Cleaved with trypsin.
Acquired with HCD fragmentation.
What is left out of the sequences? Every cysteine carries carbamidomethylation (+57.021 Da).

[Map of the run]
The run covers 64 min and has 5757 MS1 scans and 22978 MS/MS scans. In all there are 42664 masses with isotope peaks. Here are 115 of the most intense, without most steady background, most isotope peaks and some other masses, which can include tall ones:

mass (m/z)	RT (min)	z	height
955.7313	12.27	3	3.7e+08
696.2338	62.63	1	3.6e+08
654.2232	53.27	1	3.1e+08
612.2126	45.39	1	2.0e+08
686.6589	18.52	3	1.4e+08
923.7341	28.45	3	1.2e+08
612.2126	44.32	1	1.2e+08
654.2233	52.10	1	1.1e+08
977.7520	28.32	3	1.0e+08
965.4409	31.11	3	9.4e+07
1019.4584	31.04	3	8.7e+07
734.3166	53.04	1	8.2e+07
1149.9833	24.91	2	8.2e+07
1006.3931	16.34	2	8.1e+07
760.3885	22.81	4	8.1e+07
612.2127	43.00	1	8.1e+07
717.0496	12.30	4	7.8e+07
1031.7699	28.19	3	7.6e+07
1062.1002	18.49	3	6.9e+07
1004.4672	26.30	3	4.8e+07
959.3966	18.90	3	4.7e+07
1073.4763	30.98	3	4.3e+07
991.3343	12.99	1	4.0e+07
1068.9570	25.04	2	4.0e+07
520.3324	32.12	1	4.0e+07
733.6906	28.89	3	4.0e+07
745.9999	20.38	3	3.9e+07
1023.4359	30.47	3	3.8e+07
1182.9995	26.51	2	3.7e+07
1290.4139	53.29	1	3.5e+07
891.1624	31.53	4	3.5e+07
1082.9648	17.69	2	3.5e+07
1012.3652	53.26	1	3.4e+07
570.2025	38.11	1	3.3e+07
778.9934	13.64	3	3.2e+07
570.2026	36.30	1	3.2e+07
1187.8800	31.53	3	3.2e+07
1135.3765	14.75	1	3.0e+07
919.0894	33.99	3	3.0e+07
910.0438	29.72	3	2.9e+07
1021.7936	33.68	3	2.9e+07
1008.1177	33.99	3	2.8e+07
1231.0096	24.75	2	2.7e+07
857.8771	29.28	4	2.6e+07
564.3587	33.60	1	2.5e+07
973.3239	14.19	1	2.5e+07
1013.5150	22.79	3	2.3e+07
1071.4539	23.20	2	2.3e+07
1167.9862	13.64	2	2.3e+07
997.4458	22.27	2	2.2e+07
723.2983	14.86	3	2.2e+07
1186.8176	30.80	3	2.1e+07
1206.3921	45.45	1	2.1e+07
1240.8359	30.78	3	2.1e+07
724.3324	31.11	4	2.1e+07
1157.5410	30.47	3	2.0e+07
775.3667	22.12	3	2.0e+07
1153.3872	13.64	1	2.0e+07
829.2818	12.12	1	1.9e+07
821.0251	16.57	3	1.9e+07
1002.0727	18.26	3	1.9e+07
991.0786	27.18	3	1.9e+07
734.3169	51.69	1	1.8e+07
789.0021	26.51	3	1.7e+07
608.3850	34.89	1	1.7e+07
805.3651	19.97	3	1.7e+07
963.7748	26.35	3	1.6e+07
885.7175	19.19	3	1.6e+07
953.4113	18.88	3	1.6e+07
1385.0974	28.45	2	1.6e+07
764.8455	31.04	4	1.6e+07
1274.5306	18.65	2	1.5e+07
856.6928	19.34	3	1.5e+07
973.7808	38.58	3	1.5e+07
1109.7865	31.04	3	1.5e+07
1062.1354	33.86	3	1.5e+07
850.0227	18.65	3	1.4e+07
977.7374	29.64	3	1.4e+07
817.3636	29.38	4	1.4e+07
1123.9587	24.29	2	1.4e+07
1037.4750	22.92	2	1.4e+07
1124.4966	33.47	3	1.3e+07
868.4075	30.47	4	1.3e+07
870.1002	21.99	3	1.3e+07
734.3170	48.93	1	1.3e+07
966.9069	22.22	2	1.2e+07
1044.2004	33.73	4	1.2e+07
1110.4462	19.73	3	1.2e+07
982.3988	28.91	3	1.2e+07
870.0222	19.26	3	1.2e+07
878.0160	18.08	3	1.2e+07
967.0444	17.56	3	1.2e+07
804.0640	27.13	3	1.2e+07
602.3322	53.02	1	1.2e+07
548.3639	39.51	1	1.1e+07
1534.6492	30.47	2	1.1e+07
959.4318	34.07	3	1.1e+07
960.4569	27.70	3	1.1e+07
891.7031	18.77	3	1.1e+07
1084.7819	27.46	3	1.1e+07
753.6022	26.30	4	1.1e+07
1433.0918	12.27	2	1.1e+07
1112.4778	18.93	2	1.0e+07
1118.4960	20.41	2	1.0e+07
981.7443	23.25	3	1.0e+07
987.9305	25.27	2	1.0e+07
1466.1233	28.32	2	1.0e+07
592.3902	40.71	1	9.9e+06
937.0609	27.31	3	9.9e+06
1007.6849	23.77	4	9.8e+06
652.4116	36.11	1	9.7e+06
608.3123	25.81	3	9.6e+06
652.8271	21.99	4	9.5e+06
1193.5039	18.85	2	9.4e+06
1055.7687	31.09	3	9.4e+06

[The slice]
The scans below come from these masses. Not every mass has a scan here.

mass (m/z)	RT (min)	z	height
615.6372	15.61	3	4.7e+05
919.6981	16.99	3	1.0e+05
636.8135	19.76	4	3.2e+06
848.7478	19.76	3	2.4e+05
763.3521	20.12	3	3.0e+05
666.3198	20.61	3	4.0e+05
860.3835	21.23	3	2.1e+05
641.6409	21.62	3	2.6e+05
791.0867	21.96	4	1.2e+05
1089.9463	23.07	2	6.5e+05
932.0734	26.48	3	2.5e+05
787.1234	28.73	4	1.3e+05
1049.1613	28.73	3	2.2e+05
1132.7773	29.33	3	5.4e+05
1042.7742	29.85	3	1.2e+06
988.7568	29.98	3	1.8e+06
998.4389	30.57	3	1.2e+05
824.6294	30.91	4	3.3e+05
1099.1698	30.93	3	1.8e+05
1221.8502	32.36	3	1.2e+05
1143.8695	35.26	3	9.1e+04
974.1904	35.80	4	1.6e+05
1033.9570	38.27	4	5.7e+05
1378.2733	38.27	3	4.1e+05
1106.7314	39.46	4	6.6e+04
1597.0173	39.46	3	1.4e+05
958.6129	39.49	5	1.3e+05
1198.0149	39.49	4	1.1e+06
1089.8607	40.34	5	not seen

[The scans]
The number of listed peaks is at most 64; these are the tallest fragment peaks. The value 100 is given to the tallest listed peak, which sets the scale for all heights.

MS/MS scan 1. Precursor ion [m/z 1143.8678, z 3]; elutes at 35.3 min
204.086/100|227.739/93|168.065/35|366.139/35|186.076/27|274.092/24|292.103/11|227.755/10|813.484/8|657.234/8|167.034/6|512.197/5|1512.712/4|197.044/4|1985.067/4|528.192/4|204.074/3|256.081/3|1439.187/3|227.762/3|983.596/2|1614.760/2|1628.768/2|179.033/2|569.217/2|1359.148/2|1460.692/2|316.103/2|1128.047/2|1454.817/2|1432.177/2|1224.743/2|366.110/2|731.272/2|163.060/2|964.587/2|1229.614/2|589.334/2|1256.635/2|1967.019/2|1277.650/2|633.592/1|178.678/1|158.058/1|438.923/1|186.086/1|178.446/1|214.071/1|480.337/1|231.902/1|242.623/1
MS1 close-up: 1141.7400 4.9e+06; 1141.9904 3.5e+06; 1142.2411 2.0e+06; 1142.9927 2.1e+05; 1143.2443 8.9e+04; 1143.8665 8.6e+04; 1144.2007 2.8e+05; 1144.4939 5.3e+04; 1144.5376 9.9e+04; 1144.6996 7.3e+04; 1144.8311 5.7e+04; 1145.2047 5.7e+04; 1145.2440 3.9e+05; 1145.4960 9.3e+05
Top candidate: NNVTEIQGIPGAASGLIK with an N-glycan of about 1648 Da, composition not settled
Probability: 0.90
Marked peaks: y9 at 813.484; y11 at 983.596; y13 at 1224.743; y15 at 1454.817; ox HexNAc-2H2O at 168.065; ox HexNAc-H2O at 186.076; ox HexNAc at 204.086; ox HexHexNAc at 366.139; ox HexHexNAcFuc at 512.197; ox Hex2HexNAc at 528.192; Y4^2+ at 1256.635; Y1 at 1985.067; internal QG at 186.086

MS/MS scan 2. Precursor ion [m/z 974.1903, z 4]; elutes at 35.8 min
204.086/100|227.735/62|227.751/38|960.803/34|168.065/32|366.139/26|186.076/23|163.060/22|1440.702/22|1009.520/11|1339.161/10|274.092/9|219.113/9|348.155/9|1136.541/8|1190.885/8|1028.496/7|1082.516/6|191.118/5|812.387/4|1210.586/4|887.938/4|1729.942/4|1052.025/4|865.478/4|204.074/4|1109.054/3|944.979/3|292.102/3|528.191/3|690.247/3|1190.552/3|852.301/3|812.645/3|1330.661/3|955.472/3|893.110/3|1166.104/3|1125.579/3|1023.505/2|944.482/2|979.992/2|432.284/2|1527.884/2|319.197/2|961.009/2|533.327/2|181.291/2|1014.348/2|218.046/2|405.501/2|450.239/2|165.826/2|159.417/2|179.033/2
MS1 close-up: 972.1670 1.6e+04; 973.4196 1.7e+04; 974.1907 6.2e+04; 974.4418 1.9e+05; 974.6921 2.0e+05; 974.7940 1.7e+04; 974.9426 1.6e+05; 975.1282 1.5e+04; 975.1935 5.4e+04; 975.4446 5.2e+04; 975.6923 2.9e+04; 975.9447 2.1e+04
Top candidate: FAEINGSALCSYNIKPSEYTLTAK plus an N-glycan near 1216 Da; its composition is open
Probability: 0.90
Marked peaks: y3 at 319.197; y4 at 432.284; y5 at 533.327; y9 at 1009.520; y15^2+ at 887.938; y16^2+ at 944.482; y17^2+ at 979.992; y18^2+ at 1023.505; y19^2+ at 1052.025; y20^2+ at 1109.054; b2 at 219.113; b3 at 348.155; a2 at 191.118; ox HexNAc-2H2O at 168.065; ox HexNAc-H2O at 186.076; ox HexNAc at 204.086; ox HexHexNAc at 366.139; ox Hex2HexNAc at 528.191; Y0^3+ at 893.110; Y1^3+ at 960.803; Y2^3+ at 1028.496; Y3^3+ at 1082.516; Y4^3+ at 1136.541; Y5^3+ at 1190.552; Y0^2+ at 1339.161; Y1^2+ at 1440.702; y16^2+ M+1 at 944.979; Y5^3+ M+1 at 1190.885

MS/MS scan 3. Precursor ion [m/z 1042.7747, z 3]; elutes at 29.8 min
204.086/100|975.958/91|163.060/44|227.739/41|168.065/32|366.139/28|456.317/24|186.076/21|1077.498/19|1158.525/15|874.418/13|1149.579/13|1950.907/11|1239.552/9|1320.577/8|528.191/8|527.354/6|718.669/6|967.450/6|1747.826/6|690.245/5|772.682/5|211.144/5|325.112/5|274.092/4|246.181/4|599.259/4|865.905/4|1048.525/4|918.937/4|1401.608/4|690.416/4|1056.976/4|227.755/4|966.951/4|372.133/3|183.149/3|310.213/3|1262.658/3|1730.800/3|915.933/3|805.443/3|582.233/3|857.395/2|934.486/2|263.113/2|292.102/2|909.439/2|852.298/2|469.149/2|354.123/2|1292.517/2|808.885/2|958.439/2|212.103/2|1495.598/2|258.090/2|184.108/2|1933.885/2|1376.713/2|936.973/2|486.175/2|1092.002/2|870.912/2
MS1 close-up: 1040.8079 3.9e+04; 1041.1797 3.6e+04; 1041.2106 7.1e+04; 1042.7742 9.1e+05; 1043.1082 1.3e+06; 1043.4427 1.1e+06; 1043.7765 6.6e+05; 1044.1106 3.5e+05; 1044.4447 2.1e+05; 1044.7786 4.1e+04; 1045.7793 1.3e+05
Top candidate: NPCNITNEDYAPLVK carrying about 1378 Da of N-glycan of unsettled composition
Probability: 0.90
Marked peaks: y2 at 246.181; y4 at 456.317; y5 at 527.354; y6 at 690.416; y7 at 805.443; y8 at 934.486; y9 at 1048.525; y10 at 1149.579; y11 at 1262.658; y12 at 1376.713; b2 at 212.103; b3 at 372.133; b4 at 486.175; b5 at 599.259; b11 at 1292.517; y14-NH3^2+ at 808.885; b3-H2O at 354.123; b4-NH3 at 469.149; b5-NH3 at 582.233; a2 at 184.108; ox HexNAc-2H2O at 168.065; ox HexNAc-H2O at 186.076; ox HexNAc at 204.086; ox HexHexNAc at 366.139; ox Hex2HexNAc at 528.191; Y2^3+ at 718.669; Y3^3+ at 772.682; Y0^2+ at 874.418; Y1^2+ at 975.958; Y2^2+ at 1077.498; Y3^2+ at 1158.525; Y4^2+ at 1239.552; Y5^2+ at 1320.577; Y0 at 1747.826; Y1 at 1950.907; internal PL-CO at 183.149; internal PL at 211.144; internal PC at 258.090; internal PLV at 310.213

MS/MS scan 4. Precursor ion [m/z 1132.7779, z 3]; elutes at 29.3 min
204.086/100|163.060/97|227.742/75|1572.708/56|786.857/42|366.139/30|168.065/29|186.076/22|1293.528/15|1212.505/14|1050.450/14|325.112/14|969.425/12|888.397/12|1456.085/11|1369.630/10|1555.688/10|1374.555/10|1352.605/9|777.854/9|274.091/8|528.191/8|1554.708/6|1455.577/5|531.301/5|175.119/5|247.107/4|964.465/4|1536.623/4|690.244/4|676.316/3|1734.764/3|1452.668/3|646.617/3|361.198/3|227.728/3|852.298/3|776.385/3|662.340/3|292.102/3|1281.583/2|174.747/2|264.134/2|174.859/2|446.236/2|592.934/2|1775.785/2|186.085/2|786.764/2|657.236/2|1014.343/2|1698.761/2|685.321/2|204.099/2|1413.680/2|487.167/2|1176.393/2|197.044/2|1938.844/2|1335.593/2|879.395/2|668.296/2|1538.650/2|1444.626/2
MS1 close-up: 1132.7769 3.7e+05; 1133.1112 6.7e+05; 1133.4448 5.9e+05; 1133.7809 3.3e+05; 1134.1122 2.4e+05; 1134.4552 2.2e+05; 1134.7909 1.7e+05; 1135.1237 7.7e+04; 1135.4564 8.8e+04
Top candidate: QYNSTNMGLWR, glycosylated (about 2027 Da of glycan, composition uncertain)
Probability: 0.90
Marked peaks: y1 at 175.119; y2 at 361.198; y4 at 531.301; y5 at 662.340; y6 at 776.385; y8 at 964.465; a2 at 264.134; ox HexNAc-2H2O at 168.065; ox HexNAc-H2O at 186.076; ox HexNAc at 204.086; ox HexHexNAc at 366.139; ox Hex2HexNAc at 528.191; Y3^3+ at 646.617; Y0^2+ at 685.321; Y1^2+ at 786.857; Y2^2+ at 888.397; Y3^2+ at 969.425; Y4^2+ at 1050.450; Y0 at 1369.630; Y1 at 1572.708; Y2 at 1775.785

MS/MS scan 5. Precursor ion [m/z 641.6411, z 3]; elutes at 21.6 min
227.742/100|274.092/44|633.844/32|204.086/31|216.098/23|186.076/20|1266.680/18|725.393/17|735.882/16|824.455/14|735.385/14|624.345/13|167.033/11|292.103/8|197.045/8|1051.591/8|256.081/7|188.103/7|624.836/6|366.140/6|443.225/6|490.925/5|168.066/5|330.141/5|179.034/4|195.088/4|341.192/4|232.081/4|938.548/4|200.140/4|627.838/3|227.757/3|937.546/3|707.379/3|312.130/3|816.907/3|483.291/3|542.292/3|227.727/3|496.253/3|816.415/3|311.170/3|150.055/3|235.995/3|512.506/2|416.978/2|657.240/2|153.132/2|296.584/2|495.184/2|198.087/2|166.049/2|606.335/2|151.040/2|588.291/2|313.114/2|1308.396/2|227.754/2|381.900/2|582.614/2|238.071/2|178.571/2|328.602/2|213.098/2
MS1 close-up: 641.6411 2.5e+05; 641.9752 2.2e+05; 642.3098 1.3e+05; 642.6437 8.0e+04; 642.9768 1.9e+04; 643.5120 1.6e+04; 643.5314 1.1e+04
Top candidate: NTNLVTPSVGHK and O-linked sugar of composition HexNAc1Hex1NeuAc1 (+656.228 Da), position not fixed by the fragments
Probability: 0.90
Marked peaks: y3 at 341.192; y6 at 624.345; y7 at 725.393; y8 at 824.455; y9 at 937.546; y10 at 1051.591; b2 at 216.098; b3 at 330.141; b4 at 443.225; b5 at 542.292; y6-H2O at 606.335; y7-H2O at 707.379; b2-H2O at 198.087; b3-H2O at 312.130; b3-NH3 at 313.114; a2 at 188.103; ox HexNAc-2H2O at 168.066; ox HexNAc-H2O at 186.076; ox HexNAc at 204.086; ox NeuAc-H2O at 274.092; ox NeuAc at 292.103; ox HexHexNAc at 366.140; Y0^2+ at 633.844; ox HexHexNAcNeuAc at 657.240; Y1^2+ at 735.385; Y0 at 1266.680; internal GH at 195.088; Y1^2+ M+1 at 735.882; y9 M+1 at 938.548

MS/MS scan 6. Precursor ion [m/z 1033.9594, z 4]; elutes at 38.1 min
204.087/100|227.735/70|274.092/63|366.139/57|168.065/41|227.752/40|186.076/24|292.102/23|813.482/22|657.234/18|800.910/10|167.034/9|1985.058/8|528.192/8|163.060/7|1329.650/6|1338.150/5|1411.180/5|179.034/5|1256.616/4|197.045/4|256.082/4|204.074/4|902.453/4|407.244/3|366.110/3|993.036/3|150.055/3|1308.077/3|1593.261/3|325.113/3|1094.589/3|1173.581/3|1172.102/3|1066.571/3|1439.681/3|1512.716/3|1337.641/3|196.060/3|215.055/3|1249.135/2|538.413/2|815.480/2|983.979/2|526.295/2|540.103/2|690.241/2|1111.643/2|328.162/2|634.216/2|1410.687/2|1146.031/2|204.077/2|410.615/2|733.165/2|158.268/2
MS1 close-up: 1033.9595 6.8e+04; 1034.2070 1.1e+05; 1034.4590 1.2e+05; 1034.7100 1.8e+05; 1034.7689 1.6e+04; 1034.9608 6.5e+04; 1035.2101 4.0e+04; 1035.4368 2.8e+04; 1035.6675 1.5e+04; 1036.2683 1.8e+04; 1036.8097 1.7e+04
Top candidate: NNVTEIQGIPGAASGLIK carrying about 2351 Da of N-glycan of unsettled composition
Probability: 0.90
Marked peaks: y9 at 813.482; y9^2+ at 407.244; y12 at 1111.643; b3 at 328.162; ox HexNAc-2H2O at 168.065; ox HexNAc-H2O at 186.076; ox HexNAc at 204.087; ox NeuAc-H2O at 274.092; ox NeuAc at 292.102; ox HexHexNAc at 366.139; ox Hex2HexNAc at 528.192; ox HexHexNAcNeuAc at 657.234; Y1^2+ at 993.036; Y4^2+ at 1256.616; Y5^2+ at 1337.641; Y1 at 1985.058; Y5^2+ M+1 at 1338.150

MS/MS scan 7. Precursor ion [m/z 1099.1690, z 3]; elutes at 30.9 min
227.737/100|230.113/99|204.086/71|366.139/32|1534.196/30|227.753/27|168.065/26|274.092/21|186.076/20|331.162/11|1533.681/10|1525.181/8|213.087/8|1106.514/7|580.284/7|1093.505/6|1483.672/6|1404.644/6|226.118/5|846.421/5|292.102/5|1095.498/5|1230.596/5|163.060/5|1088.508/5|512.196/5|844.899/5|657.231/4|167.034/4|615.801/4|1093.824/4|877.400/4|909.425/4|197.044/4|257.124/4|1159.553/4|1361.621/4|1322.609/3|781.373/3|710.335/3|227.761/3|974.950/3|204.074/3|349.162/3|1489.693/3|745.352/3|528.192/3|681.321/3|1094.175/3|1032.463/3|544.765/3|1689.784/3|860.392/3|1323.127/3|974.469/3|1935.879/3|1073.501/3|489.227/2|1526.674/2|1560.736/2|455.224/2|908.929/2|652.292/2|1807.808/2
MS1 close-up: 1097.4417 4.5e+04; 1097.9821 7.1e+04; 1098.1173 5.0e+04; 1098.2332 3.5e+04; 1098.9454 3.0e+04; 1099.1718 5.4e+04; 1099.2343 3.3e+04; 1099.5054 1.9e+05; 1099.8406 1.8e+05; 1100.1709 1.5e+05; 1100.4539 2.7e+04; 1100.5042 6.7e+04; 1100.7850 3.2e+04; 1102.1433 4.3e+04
Top candidate: NPHVQQAAQNAAMGAAQGAMNQPQTQYSATPN
Probability: 0.99
Marked peaks: y2 at 230.113; y3 at 331.162; y5 at 489.227; y6 at 652.292; y10 at 1106.514; b3 at 349.162; b8 at 846.421; b10^2+ at 544.765; b11 at 1159.553; b11^2+ at 580.284; b12 at 1230.596; b12^2+ at 615.801; b13^2+ at 681.321; b15 at 1489.693; b15^2+ at 745.352; b16 at 1560.736; b17^2+ at 844.899; b19^2+ at 908.929; b22^2+ at 1095.498; b26^2+ at 1322.609; y2-NH3 at 213.087; y30-NH3^2+ at 1534.196; b30-NH3^2+ at 1525.181; internal NAA at 257.124; internal QPQT at 455.224; b19^2+ M+1 at 909.425

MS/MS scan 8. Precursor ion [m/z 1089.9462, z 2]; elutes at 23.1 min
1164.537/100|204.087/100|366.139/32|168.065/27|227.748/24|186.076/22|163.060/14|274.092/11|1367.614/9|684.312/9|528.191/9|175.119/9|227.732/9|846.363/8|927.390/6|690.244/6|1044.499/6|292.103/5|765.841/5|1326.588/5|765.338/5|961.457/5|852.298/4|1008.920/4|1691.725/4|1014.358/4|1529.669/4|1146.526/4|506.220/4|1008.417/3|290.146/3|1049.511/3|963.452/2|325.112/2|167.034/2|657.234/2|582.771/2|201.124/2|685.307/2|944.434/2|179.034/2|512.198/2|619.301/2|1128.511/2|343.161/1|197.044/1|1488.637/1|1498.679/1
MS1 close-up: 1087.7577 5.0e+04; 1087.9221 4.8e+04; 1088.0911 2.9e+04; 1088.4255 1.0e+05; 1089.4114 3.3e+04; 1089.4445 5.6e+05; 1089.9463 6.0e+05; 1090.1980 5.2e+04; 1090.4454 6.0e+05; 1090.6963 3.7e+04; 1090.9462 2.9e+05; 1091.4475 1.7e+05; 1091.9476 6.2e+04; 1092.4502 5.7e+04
Top candidate: DLNISEDR, glycosylated (about 1216 Da of glycan, composition uncertain), taking the precursor as the M+1 isotope peak
Probability: 0.90
Marked peaks: y1 at 175.119; y2 at 290.146; y4 at 506.220; y5 at 619.301; b3 at 343.161; a2 at 201.124; ox HexNAc-2H2O at 168.065; ox HexNAc-H2O at 186.076; ox HexNAc at 204.087; ox HexHexNAc at 366.139; ox Hex2HexNAc at 528.191; Y1^2+ at 582.771; Y2^2+ at 684.312; Y3^2+ at 765.338; Y4^2+ at 846.363; Y5^2+ at 927.390; Y0 at 961.457; Y1 at 1164.537; Y2 at 1367.614; Y3 at 1529.669; Y4 at 1691.725; Y3^2+ M+1 at 765.841

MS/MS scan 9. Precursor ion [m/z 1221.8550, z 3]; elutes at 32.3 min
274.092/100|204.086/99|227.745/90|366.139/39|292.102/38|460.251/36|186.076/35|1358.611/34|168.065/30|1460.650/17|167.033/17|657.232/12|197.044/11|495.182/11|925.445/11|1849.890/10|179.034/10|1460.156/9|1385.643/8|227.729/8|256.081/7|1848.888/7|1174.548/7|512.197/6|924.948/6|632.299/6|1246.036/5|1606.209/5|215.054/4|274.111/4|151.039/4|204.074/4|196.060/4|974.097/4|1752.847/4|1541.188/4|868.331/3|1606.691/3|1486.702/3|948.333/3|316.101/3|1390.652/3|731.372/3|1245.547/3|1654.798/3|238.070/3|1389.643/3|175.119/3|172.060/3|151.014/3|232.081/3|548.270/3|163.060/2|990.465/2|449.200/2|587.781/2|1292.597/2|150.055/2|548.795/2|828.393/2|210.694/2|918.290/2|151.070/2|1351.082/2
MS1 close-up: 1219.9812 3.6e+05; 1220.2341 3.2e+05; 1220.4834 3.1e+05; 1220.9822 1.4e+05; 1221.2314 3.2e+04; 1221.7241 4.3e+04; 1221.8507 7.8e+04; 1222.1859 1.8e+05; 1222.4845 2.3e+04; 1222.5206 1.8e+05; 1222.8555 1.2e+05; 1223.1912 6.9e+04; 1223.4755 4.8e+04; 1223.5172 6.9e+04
Top candidate: GVEYVCCPPPATPNPSGMAVGDPSTR and O-linked sugar of composition HexNAc1Hex1NeuAc2 (+947.323 Da), position not fixed by the fragments
Probability: 0.90
Marked peaks: y1 at 175.119; y4 at 460.251; y6 at 632.299; y7 at 731.372; y10 at 990.465; y12 at 1174.548; y12^2+ at 587.781; y14 at 1385.643; y15 at 1486.702; y19 at 1848.888; y19^2+ at 924.948; b4 at 449.200; b5 at 548.270; b7 at 868.331; ox HexNAc-2H2O at 168.065; ox HexNAc-H2O at 186.076; ox HexNAc at 204.086; ox NeuAc-H2O at 274.092; ox NeuAc at 292.102; ox HexHexNAc at 366.139; ox HexHexNAcNeuAc at 657.232; Y0^2+ at 1358.611; Y1^2+ at 1460.156; y19^2+ M+1 at 925.445; Y1^2+ M+1 at 1460.650; y19 M+1 at 1849.890

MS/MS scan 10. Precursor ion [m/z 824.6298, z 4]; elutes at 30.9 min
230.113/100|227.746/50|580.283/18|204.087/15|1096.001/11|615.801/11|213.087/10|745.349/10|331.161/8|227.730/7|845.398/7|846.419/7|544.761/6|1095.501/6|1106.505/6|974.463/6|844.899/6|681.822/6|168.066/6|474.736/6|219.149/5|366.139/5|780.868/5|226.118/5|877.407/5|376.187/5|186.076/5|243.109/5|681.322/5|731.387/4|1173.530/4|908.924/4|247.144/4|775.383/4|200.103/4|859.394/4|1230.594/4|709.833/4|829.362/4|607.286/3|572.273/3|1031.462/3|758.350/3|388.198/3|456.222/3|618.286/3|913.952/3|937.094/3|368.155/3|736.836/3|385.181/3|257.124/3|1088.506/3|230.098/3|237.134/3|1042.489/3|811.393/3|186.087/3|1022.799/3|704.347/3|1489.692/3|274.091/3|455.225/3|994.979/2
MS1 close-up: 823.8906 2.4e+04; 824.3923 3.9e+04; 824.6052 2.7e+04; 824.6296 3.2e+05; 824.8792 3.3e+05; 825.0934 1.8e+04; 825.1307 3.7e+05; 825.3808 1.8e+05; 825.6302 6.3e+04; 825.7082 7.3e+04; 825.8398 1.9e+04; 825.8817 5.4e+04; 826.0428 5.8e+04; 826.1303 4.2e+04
The same neutral mass as scan 7, at another charge and at about the same time. Recurring here: that scan's b15, b15^2+, b17^2+, b19^2+, b22^2+, y2, y3 and y10.
Top candidate: NPHVQQAAQNAAMGAAQGAMNQPQTQYSATPN
Probability: 0.99
Marked peaks: y2 at 230.113; y3 at 331.161; y10 at 1106.505; b6 at 704.347; b7 at 775.383; b7^2+ at 388.198; b8 at 846.419; b9 at 974.463; b10 at 1088.506; b10^2+ at 544.761; b11^2+ at 580.283; b12 at 1230.594; b12^2+ at 615.801; b13^2+ at 681.322; b14^2+ at 709.833; b15 at 1489.692; b15^2+ at 745.349; b16^2+ at 780.868; b17^2+ at 844.899; b19^2+ at 908.924; b21^2+ at 1031.462; b22^2+ at 1095.501; y2-NH3 at 213.087; b7-NH3 at 758.350; b12-NH3^2+ at 607.286; b15-NH3^2+ at 736.836; internal NA at 186.087; internal QA at 200.103; internal QP at 226.118; internal HV at 237.134; internal QN at 243.109; internal QQ at 257.124; internal AAQN at 385.181; internal QPQT at 455.225; internal PQTQY at 618.286; b13^2+ M+1 at 681.822; b17^2+ M+1 at 845.398; b22^2+ M+1 at 1096.001

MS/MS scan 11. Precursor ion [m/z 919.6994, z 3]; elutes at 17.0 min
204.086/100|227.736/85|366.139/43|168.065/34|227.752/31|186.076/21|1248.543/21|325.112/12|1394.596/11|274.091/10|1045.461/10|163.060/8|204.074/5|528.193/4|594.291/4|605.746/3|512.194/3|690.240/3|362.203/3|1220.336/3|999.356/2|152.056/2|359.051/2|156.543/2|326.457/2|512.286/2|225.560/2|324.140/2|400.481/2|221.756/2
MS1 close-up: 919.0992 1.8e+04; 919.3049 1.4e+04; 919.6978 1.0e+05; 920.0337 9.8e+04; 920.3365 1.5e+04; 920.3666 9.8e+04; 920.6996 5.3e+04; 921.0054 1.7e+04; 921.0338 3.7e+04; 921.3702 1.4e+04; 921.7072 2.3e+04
Top candidate: NSSYTMNTK with an N-glycan of about 1712 Da, composition not settled
Probability: 0.90
Marked peaks: y3 at 362.203; y5 at 594.291; ox HexNAc-2H2O at 168.065; ox HexNAc-H2O at 186.076; ox HexNAc at 204.086; ox HexHexNAc at 366.139; ox HexHexNAcFuc at 512.194; ox Hex2HexNAc at 528.193; Y0 at 1045.461; Y1 at 1248.543; Y1+Fuc at 1394.596

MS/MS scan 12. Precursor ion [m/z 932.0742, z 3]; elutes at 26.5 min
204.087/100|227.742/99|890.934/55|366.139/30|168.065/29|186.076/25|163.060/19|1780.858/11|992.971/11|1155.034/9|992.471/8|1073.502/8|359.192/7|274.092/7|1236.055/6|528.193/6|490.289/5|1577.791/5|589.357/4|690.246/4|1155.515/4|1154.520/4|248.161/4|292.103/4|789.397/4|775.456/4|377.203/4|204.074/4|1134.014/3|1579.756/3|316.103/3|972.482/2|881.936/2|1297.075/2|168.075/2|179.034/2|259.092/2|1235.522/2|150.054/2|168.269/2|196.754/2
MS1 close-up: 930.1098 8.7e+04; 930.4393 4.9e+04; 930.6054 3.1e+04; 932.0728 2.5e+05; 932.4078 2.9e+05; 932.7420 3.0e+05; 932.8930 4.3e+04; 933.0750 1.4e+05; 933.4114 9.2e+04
Top candidate: VGMDGTNQSVVIETK plus an N-glycan near 1216 Da; its composition is open
Probability: 0.90
Marked peaks: y2 at 248.161; y3 at 377.203; y4 at 490.289; y5 at 589.357; y7 at 775.456; y3-H2O at 359.192; ox HexNAc-2H2O at 168.065; ox HexNAc-H2O at 186.076; ox HexNAc at 204.087; ox HexHexNAc at 366.139; ox Hex2HexNAc at 528.193; Y0^2+ at 789.397; Y1^2+ at 890.934; Y2^2+ at 992.471; Y3^2+ at 1073.502; Y4^2+ at 1154.520; Y0 at 1577.791; Y1 at 1780.858; Y2^2+ M+1 at 992.971

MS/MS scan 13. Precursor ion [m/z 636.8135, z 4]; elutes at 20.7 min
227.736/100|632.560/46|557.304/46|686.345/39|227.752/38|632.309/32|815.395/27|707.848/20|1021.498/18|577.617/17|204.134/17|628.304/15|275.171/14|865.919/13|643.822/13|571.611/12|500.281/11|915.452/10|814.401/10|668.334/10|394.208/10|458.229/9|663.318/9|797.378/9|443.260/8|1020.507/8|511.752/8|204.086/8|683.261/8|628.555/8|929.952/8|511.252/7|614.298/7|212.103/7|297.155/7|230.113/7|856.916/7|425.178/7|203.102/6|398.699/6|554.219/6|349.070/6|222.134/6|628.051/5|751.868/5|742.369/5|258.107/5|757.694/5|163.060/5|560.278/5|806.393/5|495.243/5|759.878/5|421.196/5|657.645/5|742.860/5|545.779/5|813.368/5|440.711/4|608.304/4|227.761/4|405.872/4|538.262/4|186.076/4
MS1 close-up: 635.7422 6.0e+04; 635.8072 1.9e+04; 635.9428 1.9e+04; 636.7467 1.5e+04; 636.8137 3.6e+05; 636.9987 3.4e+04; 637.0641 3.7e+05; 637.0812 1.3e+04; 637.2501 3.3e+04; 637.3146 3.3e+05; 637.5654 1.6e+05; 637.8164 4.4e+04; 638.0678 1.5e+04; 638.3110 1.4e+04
Top candidate: TEGHEEKPLPPAQSQTQEGGPAAGK
Probability: 0.99
Marked peaks: y2 at 204.134; y3 at 275.171; y5 at 443.260; y5^2+ at 222.134; y6 at 500.281; y7 at 557.304; y8 at 686.345; y9 at 814.401; y10 at 915.452; y10^2+ at 458.229; b4 at 425.178; b5 at 554.219; b6 at 683.261; b9 at 1021.498; b9^2+ at 511.252; b11^2+ at 608.304; b11^3+ at 405.872; b12^2+ at 643.822; b13^2+ at 707.848; b15^2+ at 815.395; b16^2+ at 865.919; b16^3+ at 577.617; b17^2+ at 929.952; b18^3+ at 663.318; y8-H2O at 668.334; y9-NH3 at 797.378; y9-H2O^2+ at 398.699; b4-H2O^2+ at 204.086; b14-NH3^2+ at 742.860; b15-H2O^2+ at 806.393; b16-H2O^2+ at 856.916; a2 at 203.102; precursor-H2O^4+ at 632.309; precursor-NH3^4+ at 632.560; internal GGP at 212.103; internal QT at 230.113; internal QE at 258.107; internal PAQ at 297.155; internal PPAQ at 394.208; b9^2+ M+1 at 511.752

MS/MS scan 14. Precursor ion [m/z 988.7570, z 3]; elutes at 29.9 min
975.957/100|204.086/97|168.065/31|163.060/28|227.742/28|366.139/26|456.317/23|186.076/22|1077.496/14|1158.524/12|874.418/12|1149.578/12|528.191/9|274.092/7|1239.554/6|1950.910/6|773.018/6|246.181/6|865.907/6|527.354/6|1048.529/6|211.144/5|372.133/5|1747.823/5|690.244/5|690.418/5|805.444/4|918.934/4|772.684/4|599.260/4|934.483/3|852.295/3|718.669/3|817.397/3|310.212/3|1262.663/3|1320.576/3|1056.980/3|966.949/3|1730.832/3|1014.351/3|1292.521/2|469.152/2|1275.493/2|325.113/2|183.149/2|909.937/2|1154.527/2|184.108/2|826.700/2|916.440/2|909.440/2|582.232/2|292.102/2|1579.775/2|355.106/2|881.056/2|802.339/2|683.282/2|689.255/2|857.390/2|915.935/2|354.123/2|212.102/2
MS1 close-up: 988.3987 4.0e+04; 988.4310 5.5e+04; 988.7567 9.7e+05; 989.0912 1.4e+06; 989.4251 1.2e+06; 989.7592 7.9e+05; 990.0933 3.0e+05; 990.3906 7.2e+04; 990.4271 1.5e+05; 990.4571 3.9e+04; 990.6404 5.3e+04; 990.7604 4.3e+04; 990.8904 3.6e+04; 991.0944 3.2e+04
Top candidate: NPCNITNEDYAPLVK with an N-glycan of about 1216 Da, composition not settled
Probability: 0.90
Marked peaks: y2 at 246.181; y4 at 456.317; y5 at 527.354; y6 at 690.418; y7 at 805.444; y8 at 934.483; y9 at 1048.529; y10 at 1149.578; y11 at 1262.663; y14^2+ at 817.397; b2 at 212.102; b3 at 372.133; b5 at 599.260; b11 at 1292.521; b3-H2O at 354.123; b3-NH3 at 355.106; b4-NH3 at 469.152; b5-NH3 at 582.232; b6-NH3 at 683.282; b11-NH3 at 1275.493; a2 at 184.108; ox HexNAc-2H2O at 168.065; ox HexNAc-H2O at 186.076; ox HexNAc at 204.086; ox HexHexNAc at 366.139; ox Hex2HexNAc at 528.191; Y2^3+ at 718.669; Y3^3+ at 772.684; Y4^3+ at 826.700; Y0^2+ at 874.418; Y1^2+ at 975.957; Y2^2+ at 1077.496; Y3^2+ at 1158.524; Y4^2+ at 1239.554; Y5^2+ at 1320.576; Y0 at 1747.823; Y1 at 1950.910; internal PL-CO at 183.149; internal PL at 211.144; internal PLV at 310.212; Y3^3+ M+1 at 773.018

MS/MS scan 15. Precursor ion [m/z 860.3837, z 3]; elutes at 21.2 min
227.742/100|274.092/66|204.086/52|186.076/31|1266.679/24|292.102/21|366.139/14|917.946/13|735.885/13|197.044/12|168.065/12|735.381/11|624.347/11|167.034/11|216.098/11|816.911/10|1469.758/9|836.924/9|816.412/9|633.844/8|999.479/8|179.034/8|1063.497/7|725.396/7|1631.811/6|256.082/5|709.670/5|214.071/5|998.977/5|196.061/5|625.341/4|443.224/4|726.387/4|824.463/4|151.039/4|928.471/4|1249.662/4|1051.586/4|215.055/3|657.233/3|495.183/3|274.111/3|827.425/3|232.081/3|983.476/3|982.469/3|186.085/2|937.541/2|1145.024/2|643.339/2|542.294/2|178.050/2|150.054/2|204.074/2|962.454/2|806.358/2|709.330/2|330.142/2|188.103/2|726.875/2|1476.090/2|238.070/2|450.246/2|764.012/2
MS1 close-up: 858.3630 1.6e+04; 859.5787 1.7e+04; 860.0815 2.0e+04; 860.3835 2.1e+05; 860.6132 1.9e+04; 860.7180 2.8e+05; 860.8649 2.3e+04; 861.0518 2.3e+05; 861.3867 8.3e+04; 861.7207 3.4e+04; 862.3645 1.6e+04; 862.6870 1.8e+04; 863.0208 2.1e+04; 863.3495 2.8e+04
Top candidate: NTNLVTPSVGHK plus O-linked sugar of composition HexNAc2Hex2NeuAc2 (+1312.455 Da), site not determined
Probability: 0.90
Marked peaks: y6 at 624.347; y7 at 725.396; y8 at 824.463; y9 at 937.541; y10 at 1051.586; b2 at 216.098; b3 at 330.142; b4 at 443.224; b5 at 542.294; b6 at 643.339; b8 at 827.425; a2 at 188.103; ox HexNAc-2H2O at 168.065; ox HexNAc-H2O at 186.076; ox HexNAc at 204.086; ox NeuAc-H2O at 274.092; ox NeuAc at 292.102; ox HexHexNAc at 366.139; Y0^2+ at 633.844; ox HexHexNAcNeuAc at 657.233; Y1^2+ at 735.381; Y0 at 1266.679; Y1 at 1469.758; Y1^2+ M+1 at 735.885

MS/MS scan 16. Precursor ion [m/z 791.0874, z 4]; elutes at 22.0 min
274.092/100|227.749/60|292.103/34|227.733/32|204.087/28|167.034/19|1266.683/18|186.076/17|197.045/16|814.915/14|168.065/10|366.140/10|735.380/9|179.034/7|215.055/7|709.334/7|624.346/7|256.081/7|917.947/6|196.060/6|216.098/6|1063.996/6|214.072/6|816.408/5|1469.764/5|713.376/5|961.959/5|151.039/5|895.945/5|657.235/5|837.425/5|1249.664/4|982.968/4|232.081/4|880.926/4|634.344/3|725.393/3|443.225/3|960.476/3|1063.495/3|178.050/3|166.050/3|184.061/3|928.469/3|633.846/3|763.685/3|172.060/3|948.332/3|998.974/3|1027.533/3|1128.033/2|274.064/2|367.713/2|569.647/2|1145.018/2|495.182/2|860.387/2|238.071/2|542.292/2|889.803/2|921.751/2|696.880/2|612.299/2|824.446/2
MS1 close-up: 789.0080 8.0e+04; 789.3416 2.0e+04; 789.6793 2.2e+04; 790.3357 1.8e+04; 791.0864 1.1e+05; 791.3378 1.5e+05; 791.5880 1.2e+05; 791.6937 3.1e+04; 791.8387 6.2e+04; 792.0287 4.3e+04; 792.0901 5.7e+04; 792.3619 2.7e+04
Top candidate: not identified

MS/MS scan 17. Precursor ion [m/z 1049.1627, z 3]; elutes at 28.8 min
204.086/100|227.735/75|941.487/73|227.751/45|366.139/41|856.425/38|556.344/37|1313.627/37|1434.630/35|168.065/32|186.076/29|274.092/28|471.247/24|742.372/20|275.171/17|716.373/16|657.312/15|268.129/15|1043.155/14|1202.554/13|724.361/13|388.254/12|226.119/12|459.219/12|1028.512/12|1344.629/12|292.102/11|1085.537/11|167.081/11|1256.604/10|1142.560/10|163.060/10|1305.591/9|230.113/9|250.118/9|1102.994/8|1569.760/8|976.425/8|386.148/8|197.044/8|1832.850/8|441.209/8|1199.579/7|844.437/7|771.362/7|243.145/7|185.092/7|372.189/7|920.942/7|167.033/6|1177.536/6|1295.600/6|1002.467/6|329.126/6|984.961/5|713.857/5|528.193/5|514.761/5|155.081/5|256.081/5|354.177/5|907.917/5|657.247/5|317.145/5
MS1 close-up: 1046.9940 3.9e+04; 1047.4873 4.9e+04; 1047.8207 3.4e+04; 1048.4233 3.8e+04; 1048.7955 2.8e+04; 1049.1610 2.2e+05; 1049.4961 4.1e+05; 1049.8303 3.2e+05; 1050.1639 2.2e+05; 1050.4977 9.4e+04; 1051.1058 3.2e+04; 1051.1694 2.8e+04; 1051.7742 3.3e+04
Top candidate: AATQSPSVSSSSSGAEPSTLGGGGGSPGACPALGAK
Probability: 0.99
Marked peaks: y3 at 275.171; y4 at 388.254; y6 at 556.344; y7 at 716.373; y9 at 844.437; y10 at 941.487; y10^2+ at 471.247; y11 at 1028.512; y11^2+ at 514.761; y12 at 1085.537; y13 at 1142.560; y14 at 1199.579; y15 at 1256.604; y16 at 1313.627; y16^2+ at 657.312; y17^2+ at 713.857; y20^2+ at 856.425; y21^2+ at 920.942; y28^2+ at 1202.554; y30^2+ at 1295.600; b4 at 372.189; b5 at 459.219; b8 at 742.372; b13 at 1177.536; b15 at 1305.591; b16 at 1434.630; b20 at 1832.850; b3-H2O at 226.119; b4-H2O at 354.177; b5-H2O at 441.209; b8-H2O at 724.361; precursor-H2O^3+ at 1043.155; internal PG at 155.081; internal SP-H2O at 167.081; internal SP at 185.092; internal TQ at 230.113; internal TQS at 317.145; internal ACP at 329.126; internal PGAC at 386.148

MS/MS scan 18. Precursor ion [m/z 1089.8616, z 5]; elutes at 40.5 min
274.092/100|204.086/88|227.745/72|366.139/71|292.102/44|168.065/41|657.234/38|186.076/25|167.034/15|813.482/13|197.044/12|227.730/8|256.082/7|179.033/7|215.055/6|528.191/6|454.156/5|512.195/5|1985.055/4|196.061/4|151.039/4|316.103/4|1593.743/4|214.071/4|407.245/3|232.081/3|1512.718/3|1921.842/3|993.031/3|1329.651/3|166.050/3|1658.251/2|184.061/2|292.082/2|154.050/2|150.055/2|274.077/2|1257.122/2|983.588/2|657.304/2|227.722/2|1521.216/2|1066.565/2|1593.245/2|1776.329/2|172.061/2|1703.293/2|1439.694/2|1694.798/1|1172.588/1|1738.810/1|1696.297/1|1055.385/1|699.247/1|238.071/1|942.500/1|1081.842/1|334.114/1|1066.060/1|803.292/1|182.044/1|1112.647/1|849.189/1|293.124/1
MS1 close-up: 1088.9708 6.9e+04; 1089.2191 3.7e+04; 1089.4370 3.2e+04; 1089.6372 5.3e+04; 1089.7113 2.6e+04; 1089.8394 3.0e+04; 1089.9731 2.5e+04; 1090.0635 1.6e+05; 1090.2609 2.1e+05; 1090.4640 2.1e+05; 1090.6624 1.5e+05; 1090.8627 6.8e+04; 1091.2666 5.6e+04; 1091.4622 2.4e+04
Top candidate: no peptide assigned

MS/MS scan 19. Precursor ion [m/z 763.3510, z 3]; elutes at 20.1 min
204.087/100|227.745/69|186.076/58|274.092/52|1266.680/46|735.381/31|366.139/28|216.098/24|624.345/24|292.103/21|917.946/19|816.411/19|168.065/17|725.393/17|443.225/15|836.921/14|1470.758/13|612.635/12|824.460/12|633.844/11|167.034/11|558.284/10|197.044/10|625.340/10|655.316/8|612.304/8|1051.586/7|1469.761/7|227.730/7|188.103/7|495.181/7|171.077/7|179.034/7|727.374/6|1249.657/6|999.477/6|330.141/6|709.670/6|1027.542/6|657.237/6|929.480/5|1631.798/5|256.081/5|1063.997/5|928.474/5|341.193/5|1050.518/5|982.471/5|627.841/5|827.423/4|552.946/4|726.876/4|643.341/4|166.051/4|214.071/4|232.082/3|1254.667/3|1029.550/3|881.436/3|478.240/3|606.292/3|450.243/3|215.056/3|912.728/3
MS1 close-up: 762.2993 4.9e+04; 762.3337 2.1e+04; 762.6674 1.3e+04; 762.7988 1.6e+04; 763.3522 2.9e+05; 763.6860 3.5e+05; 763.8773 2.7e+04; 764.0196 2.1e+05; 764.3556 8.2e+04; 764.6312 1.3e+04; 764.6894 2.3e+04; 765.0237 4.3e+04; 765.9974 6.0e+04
Top candidate: NTNLVTPSVGHK and O-linked sugar of composition HexNAc2Hex2NeuAc1 (+1021.360 Da), position not fixed by the fragments
Probability: 0.90
Marked peaks: y3 at 341.193; y6 at 624.345; y7 at 725.393; y8 at 824.460; y10 at 1051.586; b2 at 216.098; b3 at 330.141; b4 at 443.225; b6 at 643.341; b8 at 827.423; a2 at 188.103; ox HexNAc-2H2O at 168.065; ox HexNAc-H2O at 186.076; ox HexNAc at 204.087; ox NeuAc-H2O at 274.092; ox NeuAc at 292.103; ox HexHexNAc at 366.139; Y0^2+ at 633.844; ox HexHexNAcNeuAc at 657.237; Y1^2+ at 735.381; Y0 at 1266.680; Y1 at 1469.761; internal PSVGH at 478.240; Y1 M+1 at 1470.758

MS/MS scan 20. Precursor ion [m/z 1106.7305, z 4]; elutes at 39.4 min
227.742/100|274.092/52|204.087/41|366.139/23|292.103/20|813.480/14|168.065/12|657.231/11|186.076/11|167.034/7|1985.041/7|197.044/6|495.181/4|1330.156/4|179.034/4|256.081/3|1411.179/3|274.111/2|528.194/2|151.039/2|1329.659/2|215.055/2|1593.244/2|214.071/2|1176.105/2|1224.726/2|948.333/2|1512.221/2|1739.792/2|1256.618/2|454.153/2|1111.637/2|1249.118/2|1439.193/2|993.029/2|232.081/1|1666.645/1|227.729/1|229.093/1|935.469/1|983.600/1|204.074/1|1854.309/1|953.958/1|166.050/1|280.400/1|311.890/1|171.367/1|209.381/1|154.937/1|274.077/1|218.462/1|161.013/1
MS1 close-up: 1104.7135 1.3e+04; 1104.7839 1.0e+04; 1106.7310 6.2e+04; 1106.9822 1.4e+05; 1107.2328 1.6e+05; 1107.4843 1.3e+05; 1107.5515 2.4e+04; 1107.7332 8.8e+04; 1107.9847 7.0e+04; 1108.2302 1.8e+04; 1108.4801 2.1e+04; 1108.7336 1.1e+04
Top candidate: NNVTEIQGIPGAASGLIK, glycosylated (about 2642 Da of glycan, composition uncertain)
Probability: 0.90
Marked peaks: y9 at 813.480; y12 at 1111.637; y13 at 1224.726; b2 at 229.093; ox HexNAc-2H2O at 168.065; ox HexNAc-H2O at 186.076; ox HexNAc at 204.087; ox NeuAc-H2O at 274.092; ox NeuAc at 292.103; ox HexHexNAc at 366.139; ox Hex2HexNAc at 528.194; ox HexHexNAcNeuAc at 657.231; Y1^2+ at 993.029; Y4^2+ at 1256.618; Y1 at 1985.041

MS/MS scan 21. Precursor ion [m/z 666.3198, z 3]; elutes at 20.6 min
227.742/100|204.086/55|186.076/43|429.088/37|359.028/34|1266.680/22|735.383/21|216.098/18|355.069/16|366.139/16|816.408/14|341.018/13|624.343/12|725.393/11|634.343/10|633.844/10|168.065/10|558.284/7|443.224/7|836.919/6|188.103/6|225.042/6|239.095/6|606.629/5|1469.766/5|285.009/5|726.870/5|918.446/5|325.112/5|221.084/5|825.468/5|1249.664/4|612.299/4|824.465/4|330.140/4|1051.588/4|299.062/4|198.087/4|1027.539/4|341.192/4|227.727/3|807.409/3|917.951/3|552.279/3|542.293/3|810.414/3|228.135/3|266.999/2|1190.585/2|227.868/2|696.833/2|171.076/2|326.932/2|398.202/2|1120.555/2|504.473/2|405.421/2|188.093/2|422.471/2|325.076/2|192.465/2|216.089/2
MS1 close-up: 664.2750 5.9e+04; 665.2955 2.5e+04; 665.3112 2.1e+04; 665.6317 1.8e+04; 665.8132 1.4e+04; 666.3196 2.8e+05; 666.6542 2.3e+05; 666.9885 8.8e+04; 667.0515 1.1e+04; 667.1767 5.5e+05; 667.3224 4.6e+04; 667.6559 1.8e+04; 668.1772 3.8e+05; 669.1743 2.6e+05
Top candidate: NTNLVTPSVGHK with O-linked sugar of composition HexNAc2Hex2 (+730.264 Da); the site is not settled
Probability: 0.90
Marked peaks: y3 at 341.192; y6 at 624.343; y7 at 725.393; y8 at 824.465; y10 at 1051.588; b2 at 216.098; b3 at 330.140; b4 at 443.224; b5 at 542.293; b2-H2O at 198.087; b11-NH3^2+ at 552.279; a2 at 188.103; ox HexNAc-2H2O at 168.065; ox HexNAc-H2O at 186.076; ox HexNAc at 204.086; ox HexHexNAc at 366.139; Y0^2+ at 633.844; Y1^2+ at 735.383; Y0 at 1266.680; Y1 at 1469.766; internal NL at 228.135; Y0^2+ M+1 at 634.343

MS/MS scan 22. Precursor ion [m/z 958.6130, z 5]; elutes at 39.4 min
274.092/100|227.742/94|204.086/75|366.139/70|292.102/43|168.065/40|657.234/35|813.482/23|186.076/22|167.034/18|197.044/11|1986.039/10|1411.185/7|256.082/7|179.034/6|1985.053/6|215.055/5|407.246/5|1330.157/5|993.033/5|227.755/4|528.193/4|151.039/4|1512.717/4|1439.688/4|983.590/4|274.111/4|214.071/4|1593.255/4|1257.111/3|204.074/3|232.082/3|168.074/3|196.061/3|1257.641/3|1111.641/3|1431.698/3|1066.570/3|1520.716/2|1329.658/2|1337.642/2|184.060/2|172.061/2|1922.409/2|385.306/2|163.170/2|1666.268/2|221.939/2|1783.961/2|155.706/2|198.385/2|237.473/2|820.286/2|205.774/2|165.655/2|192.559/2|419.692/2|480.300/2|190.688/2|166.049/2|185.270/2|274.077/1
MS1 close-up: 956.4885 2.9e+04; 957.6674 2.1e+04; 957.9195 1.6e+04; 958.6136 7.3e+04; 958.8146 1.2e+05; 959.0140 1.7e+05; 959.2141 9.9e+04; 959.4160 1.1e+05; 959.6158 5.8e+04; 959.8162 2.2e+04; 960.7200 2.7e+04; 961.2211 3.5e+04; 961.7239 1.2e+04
Top candidate: NNVTEIQGIPGAASGLIK plus an N-glycan near 3007 Da; its composition is open
Probability: 0.90
Marked peaks: y9 at 813.482; y9^2+ at 407.246; y11 at 983.590; y12 at 1111.641; b10 at 1066.570; ox HexNAc-2H2O at 168.065; ox HexNAc-H2O at 186.076; ox HexNAc at 204.086; ox NeuAc-H2O at 274.092; ox NeuAc at 292.102; ox HexHexNAc at 366.139; ox Hex2HexNAc at 528.193; ox HexHexNAcNeuAc at 657.234; Y1^2+ at 993.033; Y5^2+ at 1337.642; Y1 at 1985.053

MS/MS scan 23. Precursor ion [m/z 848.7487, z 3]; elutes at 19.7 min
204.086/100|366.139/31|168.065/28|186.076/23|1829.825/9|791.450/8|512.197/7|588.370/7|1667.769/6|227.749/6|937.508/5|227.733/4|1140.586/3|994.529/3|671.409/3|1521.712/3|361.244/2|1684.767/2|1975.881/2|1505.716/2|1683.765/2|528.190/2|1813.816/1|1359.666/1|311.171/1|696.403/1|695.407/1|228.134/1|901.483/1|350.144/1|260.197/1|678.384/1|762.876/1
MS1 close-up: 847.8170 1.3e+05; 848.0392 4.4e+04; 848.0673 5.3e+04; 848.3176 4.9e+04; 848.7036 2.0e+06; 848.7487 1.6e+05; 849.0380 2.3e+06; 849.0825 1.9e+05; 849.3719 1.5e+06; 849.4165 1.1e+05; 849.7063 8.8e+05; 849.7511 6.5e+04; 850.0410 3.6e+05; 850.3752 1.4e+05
Top candidate: TEGHEEKPLPPAQSQTQEGGPAAGK
Probability: 0.60
Marked peaks: y16-H2O at 1505.716; b4-H2O^2+ at 204.086

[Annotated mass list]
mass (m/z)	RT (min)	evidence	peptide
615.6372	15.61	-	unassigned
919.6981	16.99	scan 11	NSSYTMNTK plus an N-glycan near 1712 Da; its composition is open
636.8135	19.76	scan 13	TEGHEEKPLPPAQSQTQEGGPAAGK
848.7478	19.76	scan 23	TEGHEEKPLPPAQSQTQEGGPAAGK (uncertain)
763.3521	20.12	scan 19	NTNLVTPSVGHK plus O-linked sugar of composition HexNAc2Hex2NeuAc1 (+1021.360 Da), site not determined
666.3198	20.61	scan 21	NTNLVTPSVGHK and O-linked sugar of composition HexNAc2Hex2 (+730.264 Da), position not fixed by the fragments
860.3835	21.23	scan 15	NTNLVTPSVGHK and O-linked sugar of composition HexNAc2Hex2NeuAc2 (+1312.455 Da), position not fixed by the fragments
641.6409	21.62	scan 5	NTNLVTPSVGHK with O-linked sugar of composition HexNAc1Hex1NeuAc1 (+656.228 Da) (unlocalised)
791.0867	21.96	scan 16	unassigned
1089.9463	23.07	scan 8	DLNISEDR plus an N-glycan near 1216 Da; its composition is open, taking the precursor as the M+1 isotope peak
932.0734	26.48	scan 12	VGMDGTNQSVVIETK carrying about 1216 Da of N-glycan of unsettled composition
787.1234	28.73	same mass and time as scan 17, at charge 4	AATQSPSVSSSSSGAEPSTLGGGGGSPGACPALGAK
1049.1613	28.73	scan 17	AATQSPSVSSSSSGAEPSTLGGGGGSPGACPALGAK
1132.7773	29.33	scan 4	QYNSTNMGLWR with an N-glycan of about 2027 Da, composition not settled
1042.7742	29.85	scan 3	NPCNITNEDYAPLVK carrying about 1378 Da of N-glycan of unsettled composition
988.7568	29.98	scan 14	NPCNITNEDYAPLVK carrying about 1216 Da of N-glycan of unsettled composition
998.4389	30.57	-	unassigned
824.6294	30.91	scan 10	NPHVQQAAQNAAMGAAQGAMNQPQTQYSATPN
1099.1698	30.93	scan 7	NPHVQQAAQNAAMGAAQGAMNQPQTQYSATPN
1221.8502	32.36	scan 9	GVEYVCCPPPATPNPSGMAVGDPSTR with O-linked sugar of composition HexNAc1Hex1NeuAc2 (+947.323 Da) (unlocalised)
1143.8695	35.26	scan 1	NNVTEIQGIPGAASGLIK carrying about 1648 Da of N-glycan of unsettled composition
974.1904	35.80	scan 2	FAEINGSALCSYNIKPSEYTLTAK plus an N-glycan near 1216 Da; its composition is open
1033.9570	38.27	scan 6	NNVTEIQGIPGAASGLIK carrying about 2351 Da of N-glycan of unsettled composition
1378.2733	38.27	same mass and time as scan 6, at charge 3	NNVTEIQGIPGAASGLIK with an N-glycan of about 2351 Da, composition not settled
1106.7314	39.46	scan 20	NNVTEIQGIPGAASGLIK, glycosylated (about 2642 Da of glycan, composition uncertain)
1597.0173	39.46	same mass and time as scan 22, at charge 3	NNVTEIQGIPGAASGLIK with an N-glycan of about 3007 Da, composition not settled
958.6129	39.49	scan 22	NNVTEIQGIPGAASGLIK, glycosylated (about 3007 Da of glycan, composition uncertain)
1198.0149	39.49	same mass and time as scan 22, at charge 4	NNVTEIQGIPGAASGLIK carrying about 3007 Da of N-glycan of unsettled composition
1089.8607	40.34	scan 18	unassigned